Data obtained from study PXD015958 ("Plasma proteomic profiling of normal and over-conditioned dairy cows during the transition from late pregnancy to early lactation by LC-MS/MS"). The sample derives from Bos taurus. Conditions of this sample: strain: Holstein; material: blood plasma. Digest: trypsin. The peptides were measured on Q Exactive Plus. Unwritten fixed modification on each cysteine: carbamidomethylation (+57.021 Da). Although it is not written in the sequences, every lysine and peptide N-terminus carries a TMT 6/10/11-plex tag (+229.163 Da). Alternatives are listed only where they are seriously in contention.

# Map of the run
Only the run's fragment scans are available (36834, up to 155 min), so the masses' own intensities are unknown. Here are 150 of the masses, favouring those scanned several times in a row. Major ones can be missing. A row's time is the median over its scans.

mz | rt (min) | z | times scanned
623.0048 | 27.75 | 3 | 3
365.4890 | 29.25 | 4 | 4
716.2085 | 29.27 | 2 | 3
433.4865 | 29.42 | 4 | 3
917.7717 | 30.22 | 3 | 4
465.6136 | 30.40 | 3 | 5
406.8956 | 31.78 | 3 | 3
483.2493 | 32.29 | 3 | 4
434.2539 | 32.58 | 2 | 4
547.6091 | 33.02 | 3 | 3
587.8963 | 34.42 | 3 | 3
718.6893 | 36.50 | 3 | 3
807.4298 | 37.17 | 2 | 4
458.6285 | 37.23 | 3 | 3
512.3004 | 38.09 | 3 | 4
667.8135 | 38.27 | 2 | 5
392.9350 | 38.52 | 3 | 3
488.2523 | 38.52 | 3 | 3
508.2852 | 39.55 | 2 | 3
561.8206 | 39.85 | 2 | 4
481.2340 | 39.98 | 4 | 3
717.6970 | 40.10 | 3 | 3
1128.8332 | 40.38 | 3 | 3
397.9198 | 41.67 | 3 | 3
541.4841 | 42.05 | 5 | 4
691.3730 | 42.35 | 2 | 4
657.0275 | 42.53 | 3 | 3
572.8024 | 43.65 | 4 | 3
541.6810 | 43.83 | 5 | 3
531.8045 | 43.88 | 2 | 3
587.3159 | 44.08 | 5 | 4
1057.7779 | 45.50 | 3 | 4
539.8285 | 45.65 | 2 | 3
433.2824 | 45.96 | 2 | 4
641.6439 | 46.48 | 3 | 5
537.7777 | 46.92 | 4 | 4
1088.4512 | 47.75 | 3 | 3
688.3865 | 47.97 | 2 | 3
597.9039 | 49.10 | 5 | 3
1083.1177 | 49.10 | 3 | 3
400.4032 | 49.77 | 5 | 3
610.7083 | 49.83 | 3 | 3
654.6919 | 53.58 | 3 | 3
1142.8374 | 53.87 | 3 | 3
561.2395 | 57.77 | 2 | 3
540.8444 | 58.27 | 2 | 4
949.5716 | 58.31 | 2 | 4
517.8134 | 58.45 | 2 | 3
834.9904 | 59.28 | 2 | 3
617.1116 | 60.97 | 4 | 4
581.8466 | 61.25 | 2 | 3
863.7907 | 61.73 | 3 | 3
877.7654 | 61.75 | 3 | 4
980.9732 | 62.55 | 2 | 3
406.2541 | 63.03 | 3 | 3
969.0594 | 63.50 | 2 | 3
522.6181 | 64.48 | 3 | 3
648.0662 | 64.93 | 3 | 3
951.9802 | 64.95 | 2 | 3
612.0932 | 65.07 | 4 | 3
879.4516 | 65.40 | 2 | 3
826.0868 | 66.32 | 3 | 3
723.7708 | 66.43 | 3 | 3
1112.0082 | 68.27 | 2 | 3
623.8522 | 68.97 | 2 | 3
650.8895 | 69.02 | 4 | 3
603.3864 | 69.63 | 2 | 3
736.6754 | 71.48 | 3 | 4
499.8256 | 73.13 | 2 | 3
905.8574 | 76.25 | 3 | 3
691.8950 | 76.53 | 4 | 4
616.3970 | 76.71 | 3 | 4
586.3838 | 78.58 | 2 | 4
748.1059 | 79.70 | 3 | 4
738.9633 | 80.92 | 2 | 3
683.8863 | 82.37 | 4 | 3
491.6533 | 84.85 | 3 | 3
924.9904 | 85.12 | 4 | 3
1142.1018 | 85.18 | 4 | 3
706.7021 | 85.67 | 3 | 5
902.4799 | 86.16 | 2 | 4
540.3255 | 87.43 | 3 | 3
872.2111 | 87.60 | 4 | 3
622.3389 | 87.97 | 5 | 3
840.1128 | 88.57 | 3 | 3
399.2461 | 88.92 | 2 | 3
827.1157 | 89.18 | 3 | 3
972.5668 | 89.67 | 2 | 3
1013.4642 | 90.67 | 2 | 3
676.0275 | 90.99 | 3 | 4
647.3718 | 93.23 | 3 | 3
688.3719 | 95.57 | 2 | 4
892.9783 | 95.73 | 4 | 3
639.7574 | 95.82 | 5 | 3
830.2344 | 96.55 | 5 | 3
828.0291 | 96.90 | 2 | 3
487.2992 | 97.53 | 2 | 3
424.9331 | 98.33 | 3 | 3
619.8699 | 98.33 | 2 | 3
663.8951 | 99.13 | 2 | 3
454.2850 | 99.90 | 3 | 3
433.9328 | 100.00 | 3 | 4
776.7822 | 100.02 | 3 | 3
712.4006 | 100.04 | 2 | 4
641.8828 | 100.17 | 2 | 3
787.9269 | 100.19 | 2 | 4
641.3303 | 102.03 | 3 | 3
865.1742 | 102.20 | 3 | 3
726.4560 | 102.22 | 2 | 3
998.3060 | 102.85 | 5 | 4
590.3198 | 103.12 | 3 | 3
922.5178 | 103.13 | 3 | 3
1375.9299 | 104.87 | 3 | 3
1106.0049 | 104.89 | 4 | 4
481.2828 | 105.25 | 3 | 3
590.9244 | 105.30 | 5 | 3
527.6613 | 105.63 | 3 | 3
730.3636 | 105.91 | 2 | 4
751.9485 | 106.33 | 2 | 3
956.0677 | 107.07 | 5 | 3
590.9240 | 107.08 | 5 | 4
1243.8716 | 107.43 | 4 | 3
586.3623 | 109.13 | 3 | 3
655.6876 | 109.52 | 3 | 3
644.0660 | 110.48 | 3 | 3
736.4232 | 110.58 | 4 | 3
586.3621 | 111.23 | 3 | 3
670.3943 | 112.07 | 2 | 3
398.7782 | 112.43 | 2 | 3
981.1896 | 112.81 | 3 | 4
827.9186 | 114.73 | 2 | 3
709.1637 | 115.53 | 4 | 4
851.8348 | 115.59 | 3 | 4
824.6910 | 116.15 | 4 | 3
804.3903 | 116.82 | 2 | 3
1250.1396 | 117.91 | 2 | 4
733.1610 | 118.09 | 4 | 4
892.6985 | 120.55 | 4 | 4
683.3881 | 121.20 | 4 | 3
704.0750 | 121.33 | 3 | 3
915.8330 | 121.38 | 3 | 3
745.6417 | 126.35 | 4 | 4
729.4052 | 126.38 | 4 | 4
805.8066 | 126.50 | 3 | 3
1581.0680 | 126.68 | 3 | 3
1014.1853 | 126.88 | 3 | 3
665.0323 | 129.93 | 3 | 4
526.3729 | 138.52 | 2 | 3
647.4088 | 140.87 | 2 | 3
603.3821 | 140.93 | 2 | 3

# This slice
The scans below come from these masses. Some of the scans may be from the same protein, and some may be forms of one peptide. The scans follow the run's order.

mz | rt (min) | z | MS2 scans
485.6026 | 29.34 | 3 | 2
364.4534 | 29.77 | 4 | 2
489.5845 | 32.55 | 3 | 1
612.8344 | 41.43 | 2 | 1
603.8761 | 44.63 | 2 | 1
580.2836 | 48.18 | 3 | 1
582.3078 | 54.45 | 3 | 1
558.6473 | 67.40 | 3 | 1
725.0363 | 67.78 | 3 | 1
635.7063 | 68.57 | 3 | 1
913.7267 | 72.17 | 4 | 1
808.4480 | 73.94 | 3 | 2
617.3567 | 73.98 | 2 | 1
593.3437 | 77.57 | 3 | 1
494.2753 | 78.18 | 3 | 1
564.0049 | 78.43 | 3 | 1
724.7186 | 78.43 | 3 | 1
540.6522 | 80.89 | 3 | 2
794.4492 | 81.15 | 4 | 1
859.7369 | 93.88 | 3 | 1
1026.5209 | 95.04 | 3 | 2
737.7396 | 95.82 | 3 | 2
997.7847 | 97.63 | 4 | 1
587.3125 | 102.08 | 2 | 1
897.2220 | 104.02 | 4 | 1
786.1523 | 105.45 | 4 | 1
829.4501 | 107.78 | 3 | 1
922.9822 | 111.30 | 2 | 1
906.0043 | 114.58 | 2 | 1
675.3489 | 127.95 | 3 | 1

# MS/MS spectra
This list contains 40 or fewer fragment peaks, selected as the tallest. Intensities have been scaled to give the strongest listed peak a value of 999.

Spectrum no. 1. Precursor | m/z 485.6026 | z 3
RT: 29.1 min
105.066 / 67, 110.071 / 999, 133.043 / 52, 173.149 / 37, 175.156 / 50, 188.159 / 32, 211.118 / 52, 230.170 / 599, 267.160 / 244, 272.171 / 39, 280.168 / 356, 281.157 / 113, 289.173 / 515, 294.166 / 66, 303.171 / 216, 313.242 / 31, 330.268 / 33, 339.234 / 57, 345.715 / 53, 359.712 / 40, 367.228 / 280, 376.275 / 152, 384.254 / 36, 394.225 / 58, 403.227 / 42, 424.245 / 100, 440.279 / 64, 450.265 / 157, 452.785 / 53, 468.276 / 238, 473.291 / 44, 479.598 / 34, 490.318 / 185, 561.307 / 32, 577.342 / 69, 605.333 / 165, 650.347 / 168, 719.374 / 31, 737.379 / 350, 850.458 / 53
Call: HTHLSCNK
Match confidence: 0.99
Also possible: none
Interpreted peaks: {"imm. H": 110.071, "imm. C(cam)": 133.043, "intact tag": 230.170, "b3-H2O++": 294.166, "b3++": 303.171, "a1": 339.234, "b4++": 359.712, "b1": 367.228, "y1": 376.275, "b5-H2O++": 394.225, "b5++": 403.227, "a2": 440.279, "b2-H2O": 450.265, "b2": 468.276, "y2-NH3": 473.291, "prec-H2O+++": 479.598, "y2": 490.318, "a3": 577.342, "b3": 605.333, "y3": 650.347, "y4-H2O": 719.374, "y4": 737.379, "y5": 850.458}

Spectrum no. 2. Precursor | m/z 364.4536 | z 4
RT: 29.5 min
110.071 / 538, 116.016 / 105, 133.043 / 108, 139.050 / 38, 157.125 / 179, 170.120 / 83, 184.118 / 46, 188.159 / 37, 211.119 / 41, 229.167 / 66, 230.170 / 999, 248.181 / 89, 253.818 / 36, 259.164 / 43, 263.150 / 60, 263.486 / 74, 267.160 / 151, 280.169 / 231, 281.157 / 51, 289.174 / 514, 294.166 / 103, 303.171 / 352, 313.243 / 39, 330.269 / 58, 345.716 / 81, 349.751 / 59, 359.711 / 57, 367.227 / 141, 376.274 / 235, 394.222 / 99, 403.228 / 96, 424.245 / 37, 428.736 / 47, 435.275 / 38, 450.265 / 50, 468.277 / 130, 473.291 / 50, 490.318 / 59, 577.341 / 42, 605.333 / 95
The same neutral mass as scan 1, in a different charge state and at about the same time. The peaks in common include scan 1's b1, b2, b3, b3++, b4++, b5++, y1 and y2.
Call: HTHLSCNK
Match confidence: 0.99
Also possible: none
Interpreted peaks: {"imm. H": 110.071, "imm. C(cam)": 133.043, "b1++": 184.118, "intact tag": 230.170, "b3-H2O++": 294.166, "b3++": 303.171, "b4++": 359.711, "b1": 367.227, "y1": 376.274, "b5-H2O++": 394.222, "b5++": 403.228, "b2-H2O": 450.265, "b2": 468.277, "y2-NH3": 473.291, "y2": 490.318, "a3": 577.341, "b3": 605.333}

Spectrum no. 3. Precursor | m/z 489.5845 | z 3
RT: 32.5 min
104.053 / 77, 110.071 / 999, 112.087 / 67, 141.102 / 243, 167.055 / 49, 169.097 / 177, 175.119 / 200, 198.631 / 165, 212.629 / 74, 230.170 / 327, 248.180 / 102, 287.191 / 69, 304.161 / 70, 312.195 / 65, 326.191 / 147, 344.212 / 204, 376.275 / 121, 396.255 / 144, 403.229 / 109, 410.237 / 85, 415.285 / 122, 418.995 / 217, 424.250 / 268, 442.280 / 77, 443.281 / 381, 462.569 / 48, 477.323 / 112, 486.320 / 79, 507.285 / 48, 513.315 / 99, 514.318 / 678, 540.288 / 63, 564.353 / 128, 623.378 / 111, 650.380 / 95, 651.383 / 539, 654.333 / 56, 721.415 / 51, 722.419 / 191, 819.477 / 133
Call: GHM[Oxidation]LENHVER
Match confidence: 0.99
Also possible: none
Interpreted peaks: {"imm. M": 104.053, "imm. H": 110.071, "imm. R-NH3": 112.087, "y1": 175.119, "b2++": 212.629, "intact tag": 230.170, "b1": 287.191, "y2": 304.161, "a2": 396.255, "y3": 403.229, "b2": 424.250, "b3-CH4SO": 507.285, "y4": 540.288, "y5": 654.333}

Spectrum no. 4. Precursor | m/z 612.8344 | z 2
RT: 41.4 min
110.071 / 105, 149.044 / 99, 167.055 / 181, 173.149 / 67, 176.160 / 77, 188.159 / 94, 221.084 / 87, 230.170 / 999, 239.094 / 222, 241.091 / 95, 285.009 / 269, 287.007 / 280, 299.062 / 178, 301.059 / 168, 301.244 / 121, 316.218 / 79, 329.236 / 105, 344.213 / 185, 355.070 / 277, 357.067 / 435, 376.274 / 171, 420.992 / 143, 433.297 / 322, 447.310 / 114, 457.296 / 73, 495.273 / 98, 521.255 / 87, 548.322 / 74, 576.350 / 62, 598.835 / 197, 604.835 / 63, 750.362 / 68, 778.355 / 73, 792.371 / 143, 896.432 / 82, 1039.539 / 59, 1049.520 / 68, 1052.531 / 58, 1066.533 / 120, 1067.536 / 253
Call: VCSTN[Deamidated]GK
Match confidence: 0.98
Also possible: none
Interpreted peaks: {"intact tag": 230.170, "a1": 301.244, "b1": 329.236, "y1": 376.274, "y2": 433.297, "y3": 548.322, "b5": 792.371, "y6": 896.432}

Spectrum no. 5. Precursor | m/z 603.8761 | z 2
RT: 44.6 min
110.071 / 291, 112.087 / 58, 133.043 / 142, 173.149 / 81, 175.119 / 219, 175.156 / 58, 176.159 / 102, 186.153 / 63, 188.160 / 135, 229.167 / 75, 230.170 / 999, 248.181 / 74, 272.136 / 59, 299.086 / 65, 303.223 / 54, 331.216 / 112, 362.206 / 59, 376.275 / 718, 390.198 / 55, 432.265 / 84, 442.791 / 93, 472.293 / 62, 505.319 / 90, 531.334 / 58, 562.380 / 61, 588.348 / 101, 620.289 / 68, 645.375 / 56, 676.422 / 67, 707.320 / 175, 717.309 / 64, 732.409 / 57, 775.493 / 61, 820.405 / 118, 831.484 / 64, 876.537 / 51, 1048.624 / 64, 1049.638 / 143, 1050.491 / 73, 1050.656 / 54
Call: TTVNSVK
Match confidence: 0.99
Also possible: none
Interpreted peaks: {"intact tag": 230.170, "a1": 303.223, "b1": 331.216, "y1": 376.275, "b2": 432.265, "b3": 531.334, "y3": 562.380, "b4": 645.375, "y4": 676.422, "b5": 732.409, "y5": 775.493, "b6": 831.484, "y6": 876.537}

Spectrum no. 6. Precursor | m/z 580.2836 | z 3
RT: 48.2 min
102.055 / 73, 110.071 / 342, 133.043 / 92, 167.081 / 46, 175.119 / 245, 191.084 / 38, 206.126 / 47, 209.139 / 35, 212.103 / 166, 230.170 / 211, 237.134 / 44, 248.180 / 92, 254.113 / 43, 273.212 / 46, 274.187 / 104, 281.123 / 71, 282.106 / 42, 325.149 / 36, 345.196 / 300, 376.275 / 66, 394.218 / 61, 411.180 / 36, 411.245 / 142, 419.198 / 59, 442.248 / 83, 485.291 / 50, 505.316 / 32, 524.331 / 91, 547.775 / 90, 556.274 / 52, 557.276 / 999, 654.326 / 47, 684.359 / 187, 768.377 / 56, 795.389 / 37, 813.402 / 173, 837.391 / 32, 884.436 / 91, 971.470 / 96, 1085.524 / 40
Call: DPDPNSAECLHVR
Match confidence: 0.99
Also possible: none
Interpreted peaks: {"imm. E": 102.055, "imm. H": 110.071, "imm. C(cam)": 133.043, "y1": 175.119, "y3++": 206.126, "HV-CO internal": 209.139, "PN internal": 212.103, "intact tag": 230.170, "HV internal": 237.134, "y2": 274.187, "b1": 345.196, "y3-NH3": 394.218, "CLH internal": 411.180, "y3": 411.245, "b2": 442.248, "y4": 524.331, "b3": 557.276, "b4": 654.326, "y5": 684.359, "b5": 768.377, "y6-H2O": 795.389, "y6": 813.402, "b6-H2O": 837.391, "y7": 884.436, "y8": 971.470}

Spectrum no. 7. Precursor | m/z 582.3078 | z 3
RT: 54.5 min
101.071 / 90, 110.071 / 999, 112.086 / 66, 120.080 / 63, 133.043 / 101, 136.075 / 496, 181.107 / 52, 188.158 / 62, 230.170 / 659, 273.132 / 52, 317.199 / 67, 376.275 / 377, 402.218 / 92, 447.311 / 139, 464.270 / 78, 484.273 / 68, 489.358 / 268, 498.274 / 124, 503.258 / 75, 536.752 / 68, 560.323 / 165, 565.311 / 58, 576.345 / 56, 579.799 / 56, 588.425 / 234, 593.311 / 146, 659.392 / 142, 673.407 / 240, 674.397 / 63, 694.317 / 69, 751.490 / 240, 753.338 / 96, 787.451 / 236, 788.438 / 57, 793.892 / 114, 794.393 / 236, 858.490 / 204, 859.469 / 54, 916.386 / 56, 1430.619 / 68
Call: SFECYRPEAK
Match confidence: 0.99
Also possible: none
Interpreted peaks: {"imm. R-NH3": 112.086, "imm. F": 120.080, "imm. C(cam)": 133.043, "imm. Y": 136.075, "intact tag": 230.170, "b1": 317.199, "y1": 376.275, "y2": 447.311, "b2": 464.270, "b6++": 536.752, "a3": 565.311, "y3": 576.345, "b3": 593.311, "y4": 673.407, "b4": 753.338}
Further peaks fit a co-eluting peptide: TQTVQAHYVLK [z=3] - y2 489.358, b3 560.323, y3 588.425, b4 659.392, y4 751.490, b5 787.451, b6 858.490

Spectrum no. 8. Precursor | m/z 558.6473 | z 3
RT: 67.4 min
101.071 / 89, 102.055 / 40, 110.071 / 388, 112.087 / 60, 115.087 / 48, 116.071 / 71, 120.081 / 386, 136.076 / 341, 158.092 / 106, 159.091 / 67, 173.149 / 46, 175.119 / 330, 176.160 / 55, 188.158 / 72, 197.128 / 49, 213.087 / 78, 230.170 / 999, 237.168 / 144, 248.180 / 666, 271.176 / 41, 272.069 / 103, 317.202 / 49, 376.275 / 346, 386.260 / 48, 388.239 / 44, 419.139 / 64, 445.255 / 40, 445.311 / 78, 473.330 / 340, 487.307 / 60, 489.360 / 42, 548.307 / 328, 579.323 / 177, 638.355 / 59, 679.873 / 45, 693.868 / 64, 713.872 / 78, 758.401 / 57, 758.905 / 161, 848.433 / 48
Call: unassigned

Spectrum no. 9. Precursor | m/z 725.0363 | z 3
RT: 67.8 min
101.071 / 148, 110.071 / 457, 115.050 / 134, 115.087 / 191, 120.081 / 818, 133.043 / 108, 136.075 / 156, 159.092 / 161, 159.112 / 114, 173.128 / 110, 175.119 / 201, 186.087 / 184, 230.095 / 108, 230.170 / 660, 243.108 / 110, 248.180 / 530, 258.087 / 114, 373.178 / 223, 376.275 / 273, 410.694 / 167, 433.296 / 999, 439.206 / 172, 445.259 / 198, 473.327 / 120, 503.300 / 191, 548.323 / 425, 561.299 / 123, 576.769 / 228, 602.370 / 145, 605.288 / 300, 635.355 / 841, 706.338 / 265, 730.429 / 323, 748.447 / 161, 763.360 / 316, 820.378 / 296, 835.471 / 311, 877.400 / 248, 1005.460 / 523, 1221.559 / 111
Call: SGACTGGGQFSVSLSN[Deamidated]GK
Match confidence: 0.99
Also possible: none
Interpreted peaks: {"imm. Q": 101.071, "GG internal": 115.050, "imm. F": 120.081, "imm. C(cam)": 133.043, "GQ internal": 186.087, "intact tag": 230.170, "GGQ internal": 243.108, "y1": 376.275, "y2": 433.296, "b3": 445.259, "y3": 548.323, "b4": 605.288, "y4": 635.355, "b5": 706.338, "y5-H2O": 730.429, "b6": 763.360, "b7": 820.378, "y6": 835.471, "b8": 877.400, "b9": 1005.460, "b11-H2O": 1221.559}

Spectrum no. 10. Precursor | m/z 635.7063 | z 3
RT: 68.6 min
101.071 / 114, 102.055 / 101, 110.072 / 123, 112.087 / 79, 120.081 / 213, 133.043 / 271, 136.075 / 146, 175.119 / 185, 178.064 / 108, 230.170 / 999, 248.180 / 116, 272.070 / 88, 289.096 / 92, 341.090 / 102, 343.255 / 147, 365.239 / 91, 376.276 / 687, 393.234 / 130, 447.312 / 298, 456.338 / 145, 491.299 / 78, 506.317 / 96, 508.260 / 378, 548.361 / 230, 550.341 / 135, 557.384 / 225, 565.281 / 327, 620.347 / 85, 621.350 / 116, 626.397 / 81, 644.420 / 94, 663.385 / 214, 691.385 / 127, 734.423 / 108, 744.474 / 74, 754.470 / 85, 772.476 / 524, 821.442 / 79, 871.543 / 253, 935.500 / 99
Call: IITSQVVNSADTAK
Match confidence: 0.99
Also possible: none
Interpreted peaks: {"imm. Q": 101.071, "intact tag": 230.170, "b1": 343.255, "y1": 376.276, "y2": 447.312, "b2": 456.338, "y3": 548.361, "b3": 557.384, "b4": 644.420, "y4": 663.385, "y5": 734.423, "b5-H2O": 754.470, "b5": 772.476, "b6": 871.543, "y7": 935.500}

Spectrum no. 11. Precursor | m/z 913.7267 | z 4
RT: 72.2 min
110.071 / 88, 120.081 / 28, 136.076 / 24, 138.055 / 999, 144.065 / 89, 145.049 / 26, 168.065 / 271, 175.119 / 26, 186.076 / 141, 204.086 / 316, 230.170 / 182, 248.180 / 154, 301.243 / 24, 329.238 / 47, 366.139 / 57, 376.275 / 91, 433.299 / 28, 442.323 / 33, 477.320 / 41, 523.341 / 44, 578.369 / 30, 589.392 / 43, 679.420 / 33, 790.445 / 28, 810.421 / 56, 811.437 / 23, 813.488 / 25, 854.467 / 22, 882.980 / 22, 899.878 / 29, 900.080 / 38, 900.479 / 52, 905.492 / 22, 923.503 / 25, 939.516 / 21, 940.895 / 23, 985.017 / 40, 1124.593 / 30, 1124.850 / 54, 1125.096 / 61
Call: GHVLFRPTVSQQQTCPTCSTTLLN[Deamidated]GDFK
Match confidence: 0.85
Also possible: GHVLFRPTVSQQQTCPTCSTTLLNGDFK via the M+1 peak - 0.05
Interpreted peaks (first sequence): {"imm. H": 110.071, "imm. F": 120.081, "intact tag": 230.170, "y1": 376.275, "y2": 523.341, "b12++": 790.445, "y5": 810.421, "b13++": 854.467, "y6-H2O": 905.492, "y6": 923.503, "b15++": 985.017}

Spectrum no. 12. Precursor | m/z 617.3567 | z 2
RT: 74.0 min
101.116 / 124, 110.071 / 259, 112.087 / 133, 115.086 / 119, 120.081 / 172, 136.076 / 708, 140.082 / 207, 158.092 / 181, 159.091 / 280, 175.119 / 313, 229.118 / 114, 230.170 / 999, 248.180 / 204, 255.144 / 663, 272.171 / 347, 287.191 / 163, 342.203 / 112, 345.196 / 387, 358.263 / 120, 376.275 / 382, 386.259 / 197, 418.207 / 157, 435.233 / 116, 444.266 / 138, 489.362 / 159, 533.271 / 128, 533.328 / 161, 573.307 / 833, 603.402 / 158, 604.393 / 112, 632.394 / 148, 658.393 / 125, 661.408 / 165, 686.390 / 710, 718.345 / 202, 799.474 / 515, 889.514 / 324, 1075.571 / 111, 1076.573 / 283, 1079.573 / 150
Call: DVELLYPR
Match confidence: 0.99
Also possible: none
Interpreted peaks: {"imm. R-NH3": 112.087, "imm. Y": 136.076, "y1-NH3": 158.092, "y1": 175.119, "VE internal": 229.118, "intact tag": 230.170, "y2-NH3": 255.144, "y2": 272.171, "VEL internal": 342.203, "b1": 345.196, "y3-NH3": 418.207, "y3": 435.233, "b2": 444.266, "b3": 573.307, "a4": 658.393, "y5": 661.408, "b4": 686.390, "b5": 799.474, "y7": 889.514}

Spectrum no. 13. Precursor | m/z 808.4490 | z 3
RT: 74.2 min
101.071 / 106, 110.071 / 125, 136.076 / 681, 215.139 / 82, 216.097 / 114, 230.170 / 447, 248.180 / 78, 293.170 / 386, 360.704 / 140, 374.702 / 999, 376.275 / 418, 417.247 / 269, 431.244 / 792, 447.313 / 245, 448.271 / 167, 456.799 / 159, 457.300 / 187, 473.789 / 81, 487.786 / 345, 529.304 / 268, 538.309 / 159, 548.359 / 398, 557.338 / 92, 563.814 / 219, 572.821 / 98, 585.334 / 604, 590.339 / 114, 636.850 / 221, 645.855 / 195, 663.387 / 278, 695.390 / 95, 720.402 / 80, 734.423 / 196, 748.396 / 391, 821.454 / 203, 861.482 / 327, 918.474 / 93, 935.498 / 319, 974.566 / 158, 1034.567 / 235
Compared with scan 10, this peptide measures about 518.23 Da heavier. Recurring here: scan 10's y1, y2, y3, y4, y5 and y7. Moved by the same mass: scan 10's b1 to 861.482 (b5 here), b2 to 974.566 (b6 here).
Call: FAHYIITSQVVNSADTAK
Match confidence: 0.99
Also possible: none
Interpreted peaks: {"imm. Q": 101.071, "imm. H": 110.071, "imm. Y": 136.076, "IT internal": 215.139, "SQ internal": 216.097, "intact tag": 230.170, "b3++": 293.170, "b4++": 374.702, "y1": 376.275, "b5++": 431.244, "y2": 447.313, "b2": 448.271, "b6++": 487.786, "b7-H2O++": 529.304, "b7++": 538.309, "y3": 548.359, "a3": 557.338, "b8-H2O++": 572.821, "b3": 585.334, "b9-H2O++": 636.850, "b9++": 645.855, "y4": 663.387, "b10++": 695.390, "a4": 720.402, "y5": 734.423, "b4": 748.396, "y6": 821.454, "b5": 861.482, "y7-NH3": 918.474, "y7": 935.498, "b6": 974.566, "y8": 1034.567}

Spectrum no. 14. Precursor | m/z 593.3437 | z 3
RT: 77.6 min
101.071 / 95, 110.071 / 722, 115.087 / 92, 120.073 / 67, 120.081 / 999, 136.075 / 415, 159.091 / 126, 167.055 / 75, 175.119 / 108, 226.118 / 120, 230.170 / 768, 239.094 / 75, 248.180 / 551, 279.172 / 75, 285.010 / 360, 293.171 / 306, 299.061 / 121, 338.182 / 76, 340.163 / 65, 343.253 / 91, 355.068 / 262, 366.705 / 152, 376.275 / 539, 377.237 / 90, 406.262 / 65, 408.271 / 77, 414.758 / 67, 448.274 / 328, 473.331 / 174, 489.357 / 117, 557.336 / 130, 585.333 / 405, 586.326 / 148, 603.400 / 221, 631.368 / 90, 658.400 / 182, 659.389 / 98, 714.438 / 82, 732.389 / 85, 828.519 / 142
Call: FAHFFAPQNLK
Match confidence: 0.99
Also possible: none
Interpreted peaks: {"imm. Q": 101.071, "imm. H": 110.071, "imm. F": 120.081, "PQ internal": 226.118, "intact tag": 230.170, "b3++": 293.171, "PQN internal": 340.163, "b4++": 366.705, "y1": 376.275, "b1": 377.237, "y5++": 414.758, "b2": 448.274, "y2": 489.357, "a3": 557.336, "b3": 585.333, "y3": 603.400, "y4-NH3": 714.438, "y5": 828.519}

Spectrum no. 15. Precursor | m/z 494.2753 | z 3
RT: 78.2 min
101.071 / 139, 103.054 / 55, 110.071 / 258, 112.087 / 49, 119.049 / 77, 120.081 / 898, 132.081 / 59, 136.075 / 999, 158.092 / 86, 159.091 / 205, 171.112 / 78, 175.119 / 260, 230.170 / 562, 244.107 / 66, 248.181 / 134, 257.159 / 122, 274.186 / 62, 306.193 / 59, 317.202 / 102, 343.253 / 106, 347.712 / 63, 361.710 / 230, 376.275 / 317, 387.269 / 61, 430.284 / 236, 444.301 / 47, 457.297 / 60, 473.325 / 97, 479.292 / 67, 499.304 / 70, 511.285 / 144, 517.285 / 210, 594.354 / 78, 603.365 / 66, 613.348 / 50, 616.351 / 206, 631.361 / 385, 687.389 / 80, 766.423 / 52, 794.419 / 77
Call: SLSNYAVGWVR
Match confidence: 0.99
Also possible: none
Interpreted peaks: {"imm. R-NH3": 112.087, "imm. Y": 136.075, "y1-NH3": 158.092, "imm. W": 159.091, "AV internal": 171.112, "y1": 175.119, "intact tag": 230.170, "GW internal": 244.107, "y2-NH3": 257.159, "y2": 274.186, "b1": 317.202, "b2": 430.284, "b3-H2O": 499.304, "y4": 517.285, "a4": 603.365, "b4-H2O": 613.348, "y5": 616.351, "b4": 631.361, "y6": 687.389, "a5": 766.423, "b5": 794.419}

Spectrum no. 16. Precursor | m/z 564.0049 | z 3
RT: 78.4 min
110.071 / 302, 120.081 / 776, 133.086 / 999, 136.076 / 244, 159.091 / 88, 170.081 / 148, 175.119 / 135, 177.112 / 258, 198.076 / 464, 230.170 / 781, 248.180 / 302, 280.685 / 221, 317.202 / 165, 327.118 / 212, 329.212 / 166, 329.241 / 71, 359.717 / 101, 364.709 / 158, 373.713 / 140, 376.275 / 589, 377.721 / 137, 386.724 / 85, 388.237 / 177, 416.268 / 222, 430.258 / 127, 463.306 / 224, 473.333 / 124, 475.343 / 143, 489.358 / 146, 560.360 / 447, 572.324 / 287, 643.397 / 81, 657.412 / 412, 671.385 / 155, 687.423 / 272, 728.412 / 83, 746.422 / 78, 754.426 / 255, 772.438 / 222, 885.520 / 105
Call: SLNLLWEEVK via the M+1 peak
Match confidence: 0.65
Also possible: none
Interpreted peaks: {"imm. W": 159.091, "intact tag": 230.170, "b1": 317.202, "y1": 376.275, "y2": 475.343, "b4": 657.412}

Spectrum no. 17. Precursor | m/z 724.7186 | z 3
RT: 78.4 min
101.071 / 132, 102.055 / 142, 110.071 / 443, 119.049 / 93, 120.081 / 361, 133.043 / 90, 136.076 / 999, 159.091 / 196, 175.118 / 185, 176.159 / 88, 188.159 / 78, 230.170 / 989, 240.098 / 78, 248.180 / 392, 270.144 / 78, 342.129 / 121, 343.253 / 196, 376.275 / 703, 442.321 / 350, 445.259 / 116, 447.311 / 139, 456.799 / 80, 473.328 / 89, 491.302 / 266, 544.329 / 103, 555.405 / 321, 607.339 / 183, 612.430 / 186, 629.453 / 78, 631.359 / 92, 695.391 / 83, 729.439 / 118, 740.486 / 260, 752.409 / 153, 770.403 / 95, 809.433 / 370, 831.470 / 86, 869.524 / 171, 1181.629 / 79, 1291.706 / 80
Call: IVLGQEQDSYGGGFDK via the M+1 peak
Match confidence: 0.99
Also possible: none
Interpreted peaks: {"imm. Q": 101.071, "imm. E": 102.055, "imm. F": 120.081, "imm. Y": 136.076, "intact tag": 230.170, "b1": 343.253, "y1": 376.275, "b2": 442.321, "y2": 491.302, "b3": 555.405, "b4": 612.430, "y4": 695.391, "b5": 740.486, "y5": 752.409, "y6": 809.433, "b6": 869.524, "b9-H2O": 1181.629}

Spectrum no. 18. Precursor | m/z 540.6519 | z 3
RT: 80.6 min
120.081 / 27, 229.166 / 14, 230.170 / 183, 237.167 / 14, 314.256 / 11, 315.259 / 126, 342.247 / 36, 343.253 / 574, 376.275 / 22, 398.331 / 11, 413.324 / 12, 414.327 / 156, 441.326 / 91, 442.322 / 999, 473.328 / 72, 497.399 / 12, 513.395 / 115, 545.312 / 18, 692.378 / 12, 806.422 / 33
Call: EVSFNVEIPK
Match confidence: 0.90
Also possible: none
Interpreted peaks: {"imm. F": 120.081, "intact tag": 230.170, "y2++": 237.167, "y1": 376.275, "y2": 473.328, "b3": 545.312, "b4": 692.378, "b5": 806.422}

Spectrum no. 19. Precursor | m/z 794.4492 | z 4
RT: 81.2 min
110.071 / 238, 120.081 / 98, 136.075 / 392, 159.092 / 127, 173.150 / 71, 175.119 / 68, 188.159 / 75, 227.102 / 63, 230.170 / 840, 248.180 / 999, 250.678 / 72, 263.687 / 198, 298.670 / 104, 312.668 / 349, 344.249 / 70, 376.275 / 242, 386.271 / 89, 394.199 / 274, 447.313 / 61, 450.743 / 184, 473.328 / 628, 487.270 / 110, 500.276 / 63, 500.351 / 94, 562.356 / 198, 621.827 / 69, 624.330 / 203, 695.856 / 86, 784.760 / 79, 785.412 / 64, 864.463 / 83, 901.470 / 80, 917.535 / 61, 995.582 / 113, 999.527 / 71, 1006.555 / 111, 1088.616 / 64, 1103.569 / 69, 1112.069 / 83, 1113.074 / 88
Call: no reliable match

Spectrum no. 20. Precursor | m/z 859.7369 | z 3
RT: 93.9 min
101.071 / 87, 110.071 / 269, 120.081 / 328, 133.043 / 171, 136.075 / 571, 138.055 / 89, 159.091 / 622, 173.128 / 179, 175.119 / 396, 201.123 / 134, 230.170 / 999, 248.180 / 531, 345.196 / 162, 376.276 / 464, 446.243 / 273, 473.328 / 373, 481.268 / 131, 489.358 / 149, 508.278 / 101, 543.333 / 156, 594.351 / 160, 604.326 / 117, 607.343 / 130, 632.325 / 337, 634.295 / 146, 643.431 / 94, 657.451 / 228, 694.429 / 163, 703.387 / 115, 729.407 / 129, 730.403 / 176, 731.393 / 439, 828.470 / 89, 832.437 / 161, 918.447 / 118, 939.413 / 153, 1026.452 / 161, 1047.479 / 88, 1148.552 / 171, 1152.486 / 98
Call: MFVCGDSW[Oxidation]SITEANVACIDR via the M+1 peak
Match confidence: 0.75
Also possible: none
Interpreted peaks: {"imm. F": 120.081, "imm. C(cam)": 133.043, "imm. W": 159.091, "y1": 175.119, "intact tag": 230.170, "b2": 508.278, "b3": 607.343, "y5": 634.295, "y8": 918.447, "b6": 939.413, "b7": 1026.452, "y9": 1047.479}

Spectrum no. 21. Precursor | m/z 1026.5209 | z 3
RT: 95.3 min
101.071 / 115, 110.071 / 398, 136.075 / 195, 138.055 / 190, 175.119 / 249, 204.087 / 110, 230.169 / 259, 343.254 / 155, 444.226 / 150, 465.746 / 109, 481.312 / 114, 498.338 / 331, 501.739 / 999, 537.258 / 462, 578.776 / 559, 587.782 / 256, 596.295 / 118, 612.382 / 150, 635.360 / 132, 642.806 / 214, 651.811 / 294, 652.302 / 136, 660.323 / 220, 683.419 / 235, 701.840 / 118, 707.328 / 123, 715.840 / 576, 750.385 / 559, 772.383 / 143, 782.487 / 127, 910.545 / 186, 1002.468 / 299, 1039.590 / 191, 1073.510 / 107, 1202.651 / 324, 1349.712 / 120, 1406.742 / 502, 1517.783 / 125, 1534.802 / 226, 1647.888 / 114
Call: IYEDHDATQQLQGFYEQVANPLLR
Match confidence: 0.99
Also possible: none
Interpreted peaks: {"imm. Q": 101.071, "imm. H": 110.071, "imm. Y": 136.075, "y1": 175.119, "intact tag": 230.169, "b1": 343.254, "b5++": 444.226, "y4-NH3": 481.312, "y4": 498.338, "b6++": 501.739, "b7++": 537.258, "b8-H2O++": 578.776, "b8++": 587.782, "y5": 612.382, "b3": 635.360, "b9-H2O++": 642.806, "b9++": 651.811, "y6": 683.419, "b10-NH3++": 707.328, "b10++": 715.840, "b4": 750.385, "b11++": 772.383, "y7": 782.487, "y8": 910.545, "b6": 1002.468, "y9": 1039.590, "b7": 1073.510, "y10": 1202.651, "y11": 1349.712, "y12": 1406.742, "y13-NH3": 1517.783, "y13": 1534.802, "y14": 1647.888}

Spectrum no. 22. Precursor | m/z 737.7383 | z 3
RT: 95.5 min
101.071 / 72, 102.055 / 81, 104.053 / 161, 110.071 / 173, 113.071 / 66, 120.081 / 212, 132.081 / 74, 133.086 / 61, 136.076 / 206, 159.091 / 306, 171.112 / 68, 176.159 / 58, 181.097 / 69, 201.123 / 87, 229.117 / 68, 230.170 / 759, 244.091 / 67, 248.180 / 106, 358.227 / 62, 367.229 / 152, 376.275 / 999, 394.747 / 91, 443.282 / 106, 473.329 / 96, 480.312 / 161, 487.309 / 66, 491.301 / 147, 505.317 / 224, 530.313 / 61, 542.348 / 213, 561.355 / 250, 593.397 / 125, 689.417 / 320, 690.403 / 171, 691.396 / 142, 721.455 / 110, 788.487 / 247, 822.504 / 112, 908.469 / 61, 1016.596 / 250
Call: NVVFVIDISSSMEGQK
Match confidence: 0.99
Also possible: none
Interpreted peaks: {"imm. Q": 101.071, "imm. E": 102.055, "imm. M": 104.053, "imm. F": 120.081, "IS internal": 201.123, "ID internal": 229.117, "intact tag": 230.170, "y1": 376.275, "b2": 443.282, "y2-NH3": 487.309, "b3": 542.348, "y3": 561.355, "b4": 689.417, "y4": 690.403, "b5": 788.487, "y6": 908.469, "b7": 1016.596}

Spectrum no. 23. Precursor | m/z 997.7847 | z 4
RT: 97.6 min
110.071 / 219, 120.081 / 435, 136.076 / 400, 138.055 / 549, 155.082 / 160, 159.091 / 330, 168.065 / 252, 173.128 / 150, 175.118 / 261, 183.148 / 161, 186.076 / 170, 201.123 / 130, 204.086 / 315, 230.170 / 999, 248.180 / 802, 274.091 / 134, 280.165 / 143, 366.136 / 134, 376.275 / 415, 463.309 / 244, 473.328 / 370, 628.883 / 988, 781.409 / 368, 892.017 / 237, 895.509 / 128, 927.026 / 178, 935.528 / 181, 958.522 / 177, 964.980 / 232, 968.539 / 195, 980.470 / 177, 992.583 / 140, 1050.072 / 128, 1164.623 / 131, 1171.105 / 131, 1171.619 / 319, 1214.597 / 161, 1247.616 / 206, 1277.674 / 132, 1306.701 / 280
Call: ESGPSLVKPSQTLSLTCTVSGFSLSNYAVGWVR via the M+2 peak
Match confidence: 0.35
Also possible: ESGPSLVKPSQTLSLTCTASGFSLSSYGINWVR - 0.15
Interpreted peaks (first sequence): {"imm. F": 120.081, "imm. Y": 136.076, "imm. W": 159.091, "y1": 175.118, "intact tag": 230.170, "b8++": 628.883, "b13++": 892.017, "b14-NH3++": 927.026, "b14++": 935.528, "y10": 1164.623}

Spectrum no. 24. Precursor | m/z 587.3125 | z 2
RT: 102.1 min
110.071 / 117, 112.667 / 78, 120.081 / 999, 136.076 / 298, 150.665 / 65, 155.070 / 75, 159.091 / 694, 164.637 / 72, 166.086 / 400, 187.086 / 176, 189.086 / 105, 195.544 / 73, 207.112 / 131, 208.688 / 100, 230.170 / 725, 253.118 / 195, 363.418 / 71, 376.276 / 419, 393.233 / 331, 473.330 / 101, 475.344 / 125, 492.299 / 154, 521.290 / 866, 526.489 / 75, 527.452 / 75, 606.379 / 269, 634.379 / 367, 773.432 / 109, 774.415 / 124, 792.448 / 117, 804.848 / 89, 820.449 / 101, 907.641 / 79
Call: YQIWTSF
Match confidence: 0.99
Also possible: none
Interpreted peaks: {"imm. F": 120.081, "imm. Y": 136.076, "imm. W": 159.091, "y1": 166.086, "TS internal": 189.086, "intact tag": 230.170, "y2": 253.118, "b1": 393.233, "b2": 521.290, "a3": 606.379, "b3": 634.379, "b4": 820.449}

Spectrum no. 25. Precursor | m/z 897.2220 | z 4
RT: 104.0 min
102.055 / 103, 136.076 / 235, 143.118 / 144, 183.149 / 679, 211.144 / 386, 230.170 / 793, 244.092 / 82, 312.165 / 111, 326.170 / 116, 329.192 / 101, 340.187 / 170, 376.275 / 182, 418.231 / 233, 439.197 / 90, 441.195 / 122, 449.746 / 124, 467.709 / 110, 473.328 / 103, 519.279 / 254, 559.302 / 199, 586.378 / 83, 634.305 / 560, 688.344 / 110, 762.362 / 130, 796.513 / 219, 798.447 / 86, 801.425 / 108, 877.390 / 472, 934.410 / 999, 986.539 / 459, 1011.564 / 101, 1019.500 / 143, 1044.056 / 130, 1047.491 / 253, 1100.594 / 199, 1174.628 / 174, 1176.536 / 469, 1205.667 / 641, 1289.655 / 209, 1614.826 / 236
Call: GMTDQDGLEPIIDKPLDDYLPLEMVGPR
Match confidence: 0.99
Also possible: none
Interpreted peaks: {"imm. E": 102.055, "imm. Y": 136.076, "PI-CO internal": 183.149, "PI internal": 211.144, "intact tag": 230.170, "DQ internal": 244.092, "y3-NH3": 312.165, "PLD internal": 326.170, "y3": 329.192, "LEP internal": 340.187, "b2": 418.231, "PLDD internal": 441.195, "y8++": 449.746, "b3": 519.279, "y5": 559.302, "IDK internal": 586.378, "b4": 634.305, "y6": 688.344, "b5": 762.362, "PIIDK internal": 796.513, "y7": 801.425, "b6": 877.390, "b7": 934.410, "y9": 1011.564, "a8": 1019.500, "y16++": 1044.056, "b8": 1047.491, "y17++": 1100.594, "y10": 1174.628, "b9": 1176.536, "y19++": 1205.667, "y11": 1289.655, "y14": 1614.826}

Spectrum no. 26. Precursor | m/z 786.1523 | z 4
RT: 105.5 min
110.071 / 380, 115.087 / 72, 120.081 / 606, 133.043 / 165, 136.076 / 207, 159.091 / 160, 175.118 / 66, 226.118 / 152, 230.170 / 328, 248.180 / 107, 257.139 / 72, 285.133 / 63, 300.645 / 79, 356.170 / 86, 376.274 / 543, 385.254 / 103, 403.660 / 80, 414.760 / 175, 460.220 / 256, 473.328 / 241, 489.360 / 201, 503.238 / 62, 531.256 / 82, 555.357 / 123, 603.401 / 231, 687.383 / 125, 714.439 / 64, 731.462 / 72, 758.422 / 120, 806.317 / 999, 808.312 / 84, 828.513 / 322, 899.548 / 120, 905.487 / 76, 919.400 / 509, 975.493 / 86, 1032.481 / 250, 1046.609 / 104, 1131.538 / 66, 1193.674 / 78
Against scan 14, the neutral mass is about 1363.57 Da heavier. Recurring here: scan 14's y1, y2, y3, y5 and y5++.
Call: DDACDLLVANNYFAHFFAPQNLK
Match confidence: 0.99
Also possible: none
Interpreted peaks: {"imm. H": 110.071, "imm. F": 120.081, "imm. C(cam)": 133.043, "imm. Y": 136.076, "PQ internal": 226.118, "intact tag": 230.170, "HF-CO internal": 257.139, "HF internal": 285.133, "FAH internal": 356.170, "y1": 376.274, "y5++": 414.760, "b2": 460.220, "y2": 489.360, "FAHF internal": 503.238, "b3": 531.256, "y3": 603.401, "y4-NH3": 714.439, "y4": 731.462, "b5": 806.317, "y5": 828.513, "y6": 899.548, "b6": 919.400, "b7": 1032.481, "y7": 1046.609, "b8": 1131.538, "y8": 1193.674}

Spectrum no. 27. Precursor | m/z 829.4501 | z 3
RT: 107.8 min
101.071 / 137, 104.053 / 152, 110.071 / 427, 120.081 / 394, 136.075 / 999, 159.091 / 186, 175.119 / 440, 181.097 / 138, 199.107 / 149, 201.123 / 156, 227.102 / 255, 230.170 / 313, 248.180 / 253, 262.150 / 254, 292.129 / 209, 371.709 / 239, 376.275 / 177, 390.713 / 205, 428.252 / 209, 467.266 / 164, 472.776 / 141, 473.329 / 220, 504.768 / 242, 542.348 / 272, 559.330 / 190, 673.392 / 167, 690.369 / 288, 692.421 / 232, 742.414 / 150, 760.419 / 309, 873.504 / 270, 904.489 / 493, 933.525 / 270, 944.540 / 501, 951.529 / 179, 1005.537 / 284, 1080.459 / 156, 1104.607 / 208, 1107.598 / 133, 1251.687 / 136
Call: ALQMSLAYQFVTPLTSMTVR
Match confidence: 0.99
Also possible: none
Interpreted peaks: {"imm. Q": 101.071, "imm. M": 104.053, "imm. F": 120.081, "imm. Y": 136.075, "y1": 175.119, "TP-H2O internal": 181.097, "TP internal": 199.107, "SL internal": 201.123, "intact tag": 230.170, "YQ internal": 292.129, "b3": 542.348, "b4": 673.392, "y12++": 690.369, "b5-H2O": 742.414, "b5": 760.419, "b6": 873.504, "y8": 904.489, "b7": 944.540, "y9": 1005.537, "y10": 1104.607, "b8": 1107.598}

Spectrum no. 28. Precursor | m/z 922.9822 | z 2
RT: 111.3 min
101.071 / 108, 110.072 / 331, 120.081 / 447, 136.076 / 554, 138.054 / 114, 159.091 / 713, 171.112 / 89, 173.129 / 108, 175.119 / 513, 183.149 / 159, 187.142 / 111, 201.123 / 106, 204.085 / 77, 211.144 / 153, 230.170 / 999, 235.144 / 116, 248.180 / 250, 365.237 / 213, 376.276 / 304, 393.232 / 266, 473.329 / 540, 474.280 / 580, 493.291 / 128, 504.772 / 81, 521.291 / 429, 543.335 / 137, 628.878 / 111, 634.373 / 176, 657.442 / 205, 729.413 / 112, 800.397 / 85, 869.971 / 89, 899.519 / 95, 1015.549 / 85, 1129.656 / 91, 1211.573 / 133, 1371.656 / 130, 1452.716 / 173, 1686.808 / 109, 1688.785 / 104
Against scan 24, this peptide measures about 671.34 Da heavier. The peaks in common include that scan's b1, b2 and b3.
Call: YQIWTSFTDWLR
Match confidence: 0.60
Also possible: none
Interpreted peaks: {"imm. Q": 101.071, "imm. F": 120.081, "imm. Y": 136.076, "imm. W": 159.091, "y1": 175.119, "intact tag": 230.170, "a1": 365.237, "b1": 393.232, "y3": 474.280, "a2": 493.291, "b2": 521.291, "b3": 634.373, "y9": 1211.573, "b9": 1371.656, "y11": 1452.716}

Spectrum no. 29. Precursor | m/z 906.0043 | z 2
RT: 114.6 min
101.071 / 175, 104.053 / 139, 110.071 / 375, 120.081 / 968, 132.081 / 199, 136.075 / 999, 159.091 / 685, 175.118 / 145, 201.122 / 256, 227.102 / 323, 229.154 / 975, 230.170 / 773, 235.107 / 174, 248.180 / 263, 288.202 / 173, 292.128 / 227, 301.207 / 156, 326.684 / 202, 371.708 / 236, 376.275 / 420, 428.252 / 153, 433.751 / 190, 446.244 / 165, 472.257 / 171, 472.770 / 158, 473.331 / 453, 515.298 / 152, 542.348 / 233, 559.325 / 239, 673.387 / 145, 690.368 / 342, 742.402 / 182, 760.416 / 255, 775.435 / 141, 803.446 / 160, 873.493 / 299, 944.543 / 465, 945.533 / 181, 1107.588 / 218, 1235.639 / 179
Relative to scan 27, this peptide measures about 675.33 Da lighter. The peaks in common include that scan's b3, b4, b5, b6, b7 and b8. Shifted by that mass: scan 27's y8 to 229.154 (y2 here).
Call: ALQMSLAYQFVTPL
Match confidence: 0.99
Also possible: none
Interpreted peaks: {"imm. Q": 101.071, "imm. M": 104.053, "imm. F": 120.081, "imm. Y": 136.075, "SL internal": 201.122, "y2": 229.154, "intact tag": 230.170, "AY internal": 235.107, "YQ internal": 292.128, "b1": 301.207, "b3": 542.348, "b4": 673.387, "b5-H2O": 742.402, "b5": 760.416, "b6": 873.493, "b7": 944.543, "b8": 1107.588}

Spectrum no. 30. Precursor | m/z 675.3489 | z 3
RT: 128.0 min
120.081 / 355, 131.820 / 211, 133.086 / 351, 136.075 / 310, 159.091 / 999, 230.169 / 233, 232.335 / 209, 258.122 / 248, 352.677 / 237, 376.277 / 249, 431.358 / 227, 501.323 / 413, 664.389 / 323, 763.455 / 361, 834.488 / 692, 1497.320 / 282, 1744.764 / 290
Call: LASYVAWIDGVMAEGAAA
Match confidence: 0.60
Also possible: none
Interpreted peaks: {"imm. Y": 136.075, "imm. W": 159.091, "intact tag": 230.169, "AW internal": 258.122, "b3": 501.323, "b4": 664.389, "b5": 763.455, "b6": 834.488}

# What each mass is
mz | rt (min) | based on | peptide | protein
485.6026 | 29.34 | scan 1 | HTHLSCNK | CFI
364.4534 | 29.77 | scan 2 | HTHLSCNK | CFI
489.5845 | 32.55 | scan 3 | GHM[Oxidation]LENHVER | ITIH1
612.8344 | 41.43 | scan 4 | VCSTN[Deamidated]GK | CFI
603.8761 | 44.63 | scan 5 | TTVNSVK | GPX3
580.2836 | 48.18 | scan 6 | DPDPNSAECLHVR | CFI
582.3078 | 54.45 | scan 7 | SFECYRPEAK | CFI
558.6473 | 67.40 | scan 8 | no label | -
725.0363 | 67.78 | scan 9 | SGACTGGGQFSVSLSN[Deamidated]GK | CFI
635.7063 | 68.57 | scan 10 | IITSQVVNSADTAK | ITIH1
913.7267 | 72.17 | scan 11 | GHVLFRPTVSQQQTCPTCSTTLLN[Deamidated]GDFK | ITIH1
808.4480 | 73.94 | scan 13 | FAHYIITSQVVNSADTAK | ITIH1
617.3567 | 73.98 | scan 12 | DVELLYPR | ITIH1
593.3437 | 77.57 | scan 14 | FAHFFAPQNLK | ITIH1
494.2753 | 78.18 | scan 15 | SLSNYAVGWVR | Ig heavy chain variable region (A0A6B9SDY5)
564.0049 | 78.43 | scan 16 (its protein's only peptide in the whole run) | SLNLLWEEVK via the M+1 peak (uncertain) | FASTKD1, if the peptide is right (rests on one peptide)
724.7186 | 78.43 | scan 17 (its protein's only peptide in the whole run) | IVLGQEQDSYGGGFDK via the M+1 peak | APCS (rests on one peptide)
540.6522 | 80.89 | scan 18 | EVSFNVEIPK | ITIH1
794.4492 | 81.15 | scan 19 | no label | -
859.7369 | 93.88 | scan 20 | MFVCGDSW[Oxidation]SITEANVACIDR via the M+1 peak (uncertain) | CFI, if the peptide is right
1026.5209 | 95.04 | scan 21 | IYEDHDATQQLQGFYEQVANPLLR | ITIH1
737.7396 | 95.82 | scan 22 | NVVFVIDISSSMEGQK | ITIH1
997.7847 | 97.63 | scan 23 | ESGPSLVKPSQTLSLTCTVSGFSLSNYAVGWVR via the M+2 peak (only a guess) | Ig heavy chain variable region (A0A6B9SDY5), if the peptide is right
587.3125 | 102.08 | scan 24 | YQIWTSF | CFI
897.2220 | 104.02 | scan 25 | GMTDQDGLEPIIDKPLDDYLPLEMVGPR | ITIH1
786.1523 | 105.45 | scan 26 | DDACDLLVANNYFAHFFAPQNLK | ITIH1
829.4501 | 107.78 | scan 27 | ALQMSLAYQFVTPLTSMTVR | ITIH1
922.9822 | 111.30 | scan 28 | YQIWTSFTDWLR (uncertain) | CFI, if the peptide is right
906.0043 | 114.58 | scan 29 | ALQMSLAYQFVTPL | ITIH1
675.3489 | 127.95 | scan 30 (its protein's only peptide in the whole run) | LASYVAWIDGVMAEGAAA (uncertain) | CFD, if the peptide is right (rests on one peptide)

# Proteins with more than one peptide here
- Scans 1, 2, 4, 6, 7, 9 and 24: 6 peptides of Complement factor I (CFI, A0A3Q1MIF4). These scans cover residues 77-84, 113-119, 129-138, 142-159, 209-221 and 426-432 of its 618 residues. Scans 20 and 28 may belong here too.
- Scans 3, 10, 11, 12, 13, 14, 18, 21, 22, 25, 26, 27 and 29: 13 peptides of Inter-alpha-trypsin inhibitor heavy chain H1 (ITIH1, Q0VCM5). These scans cover residues 61-88, 225-252, 260-282, 287-302, 453-484, 550-559 and 588-635 of its 906 residues.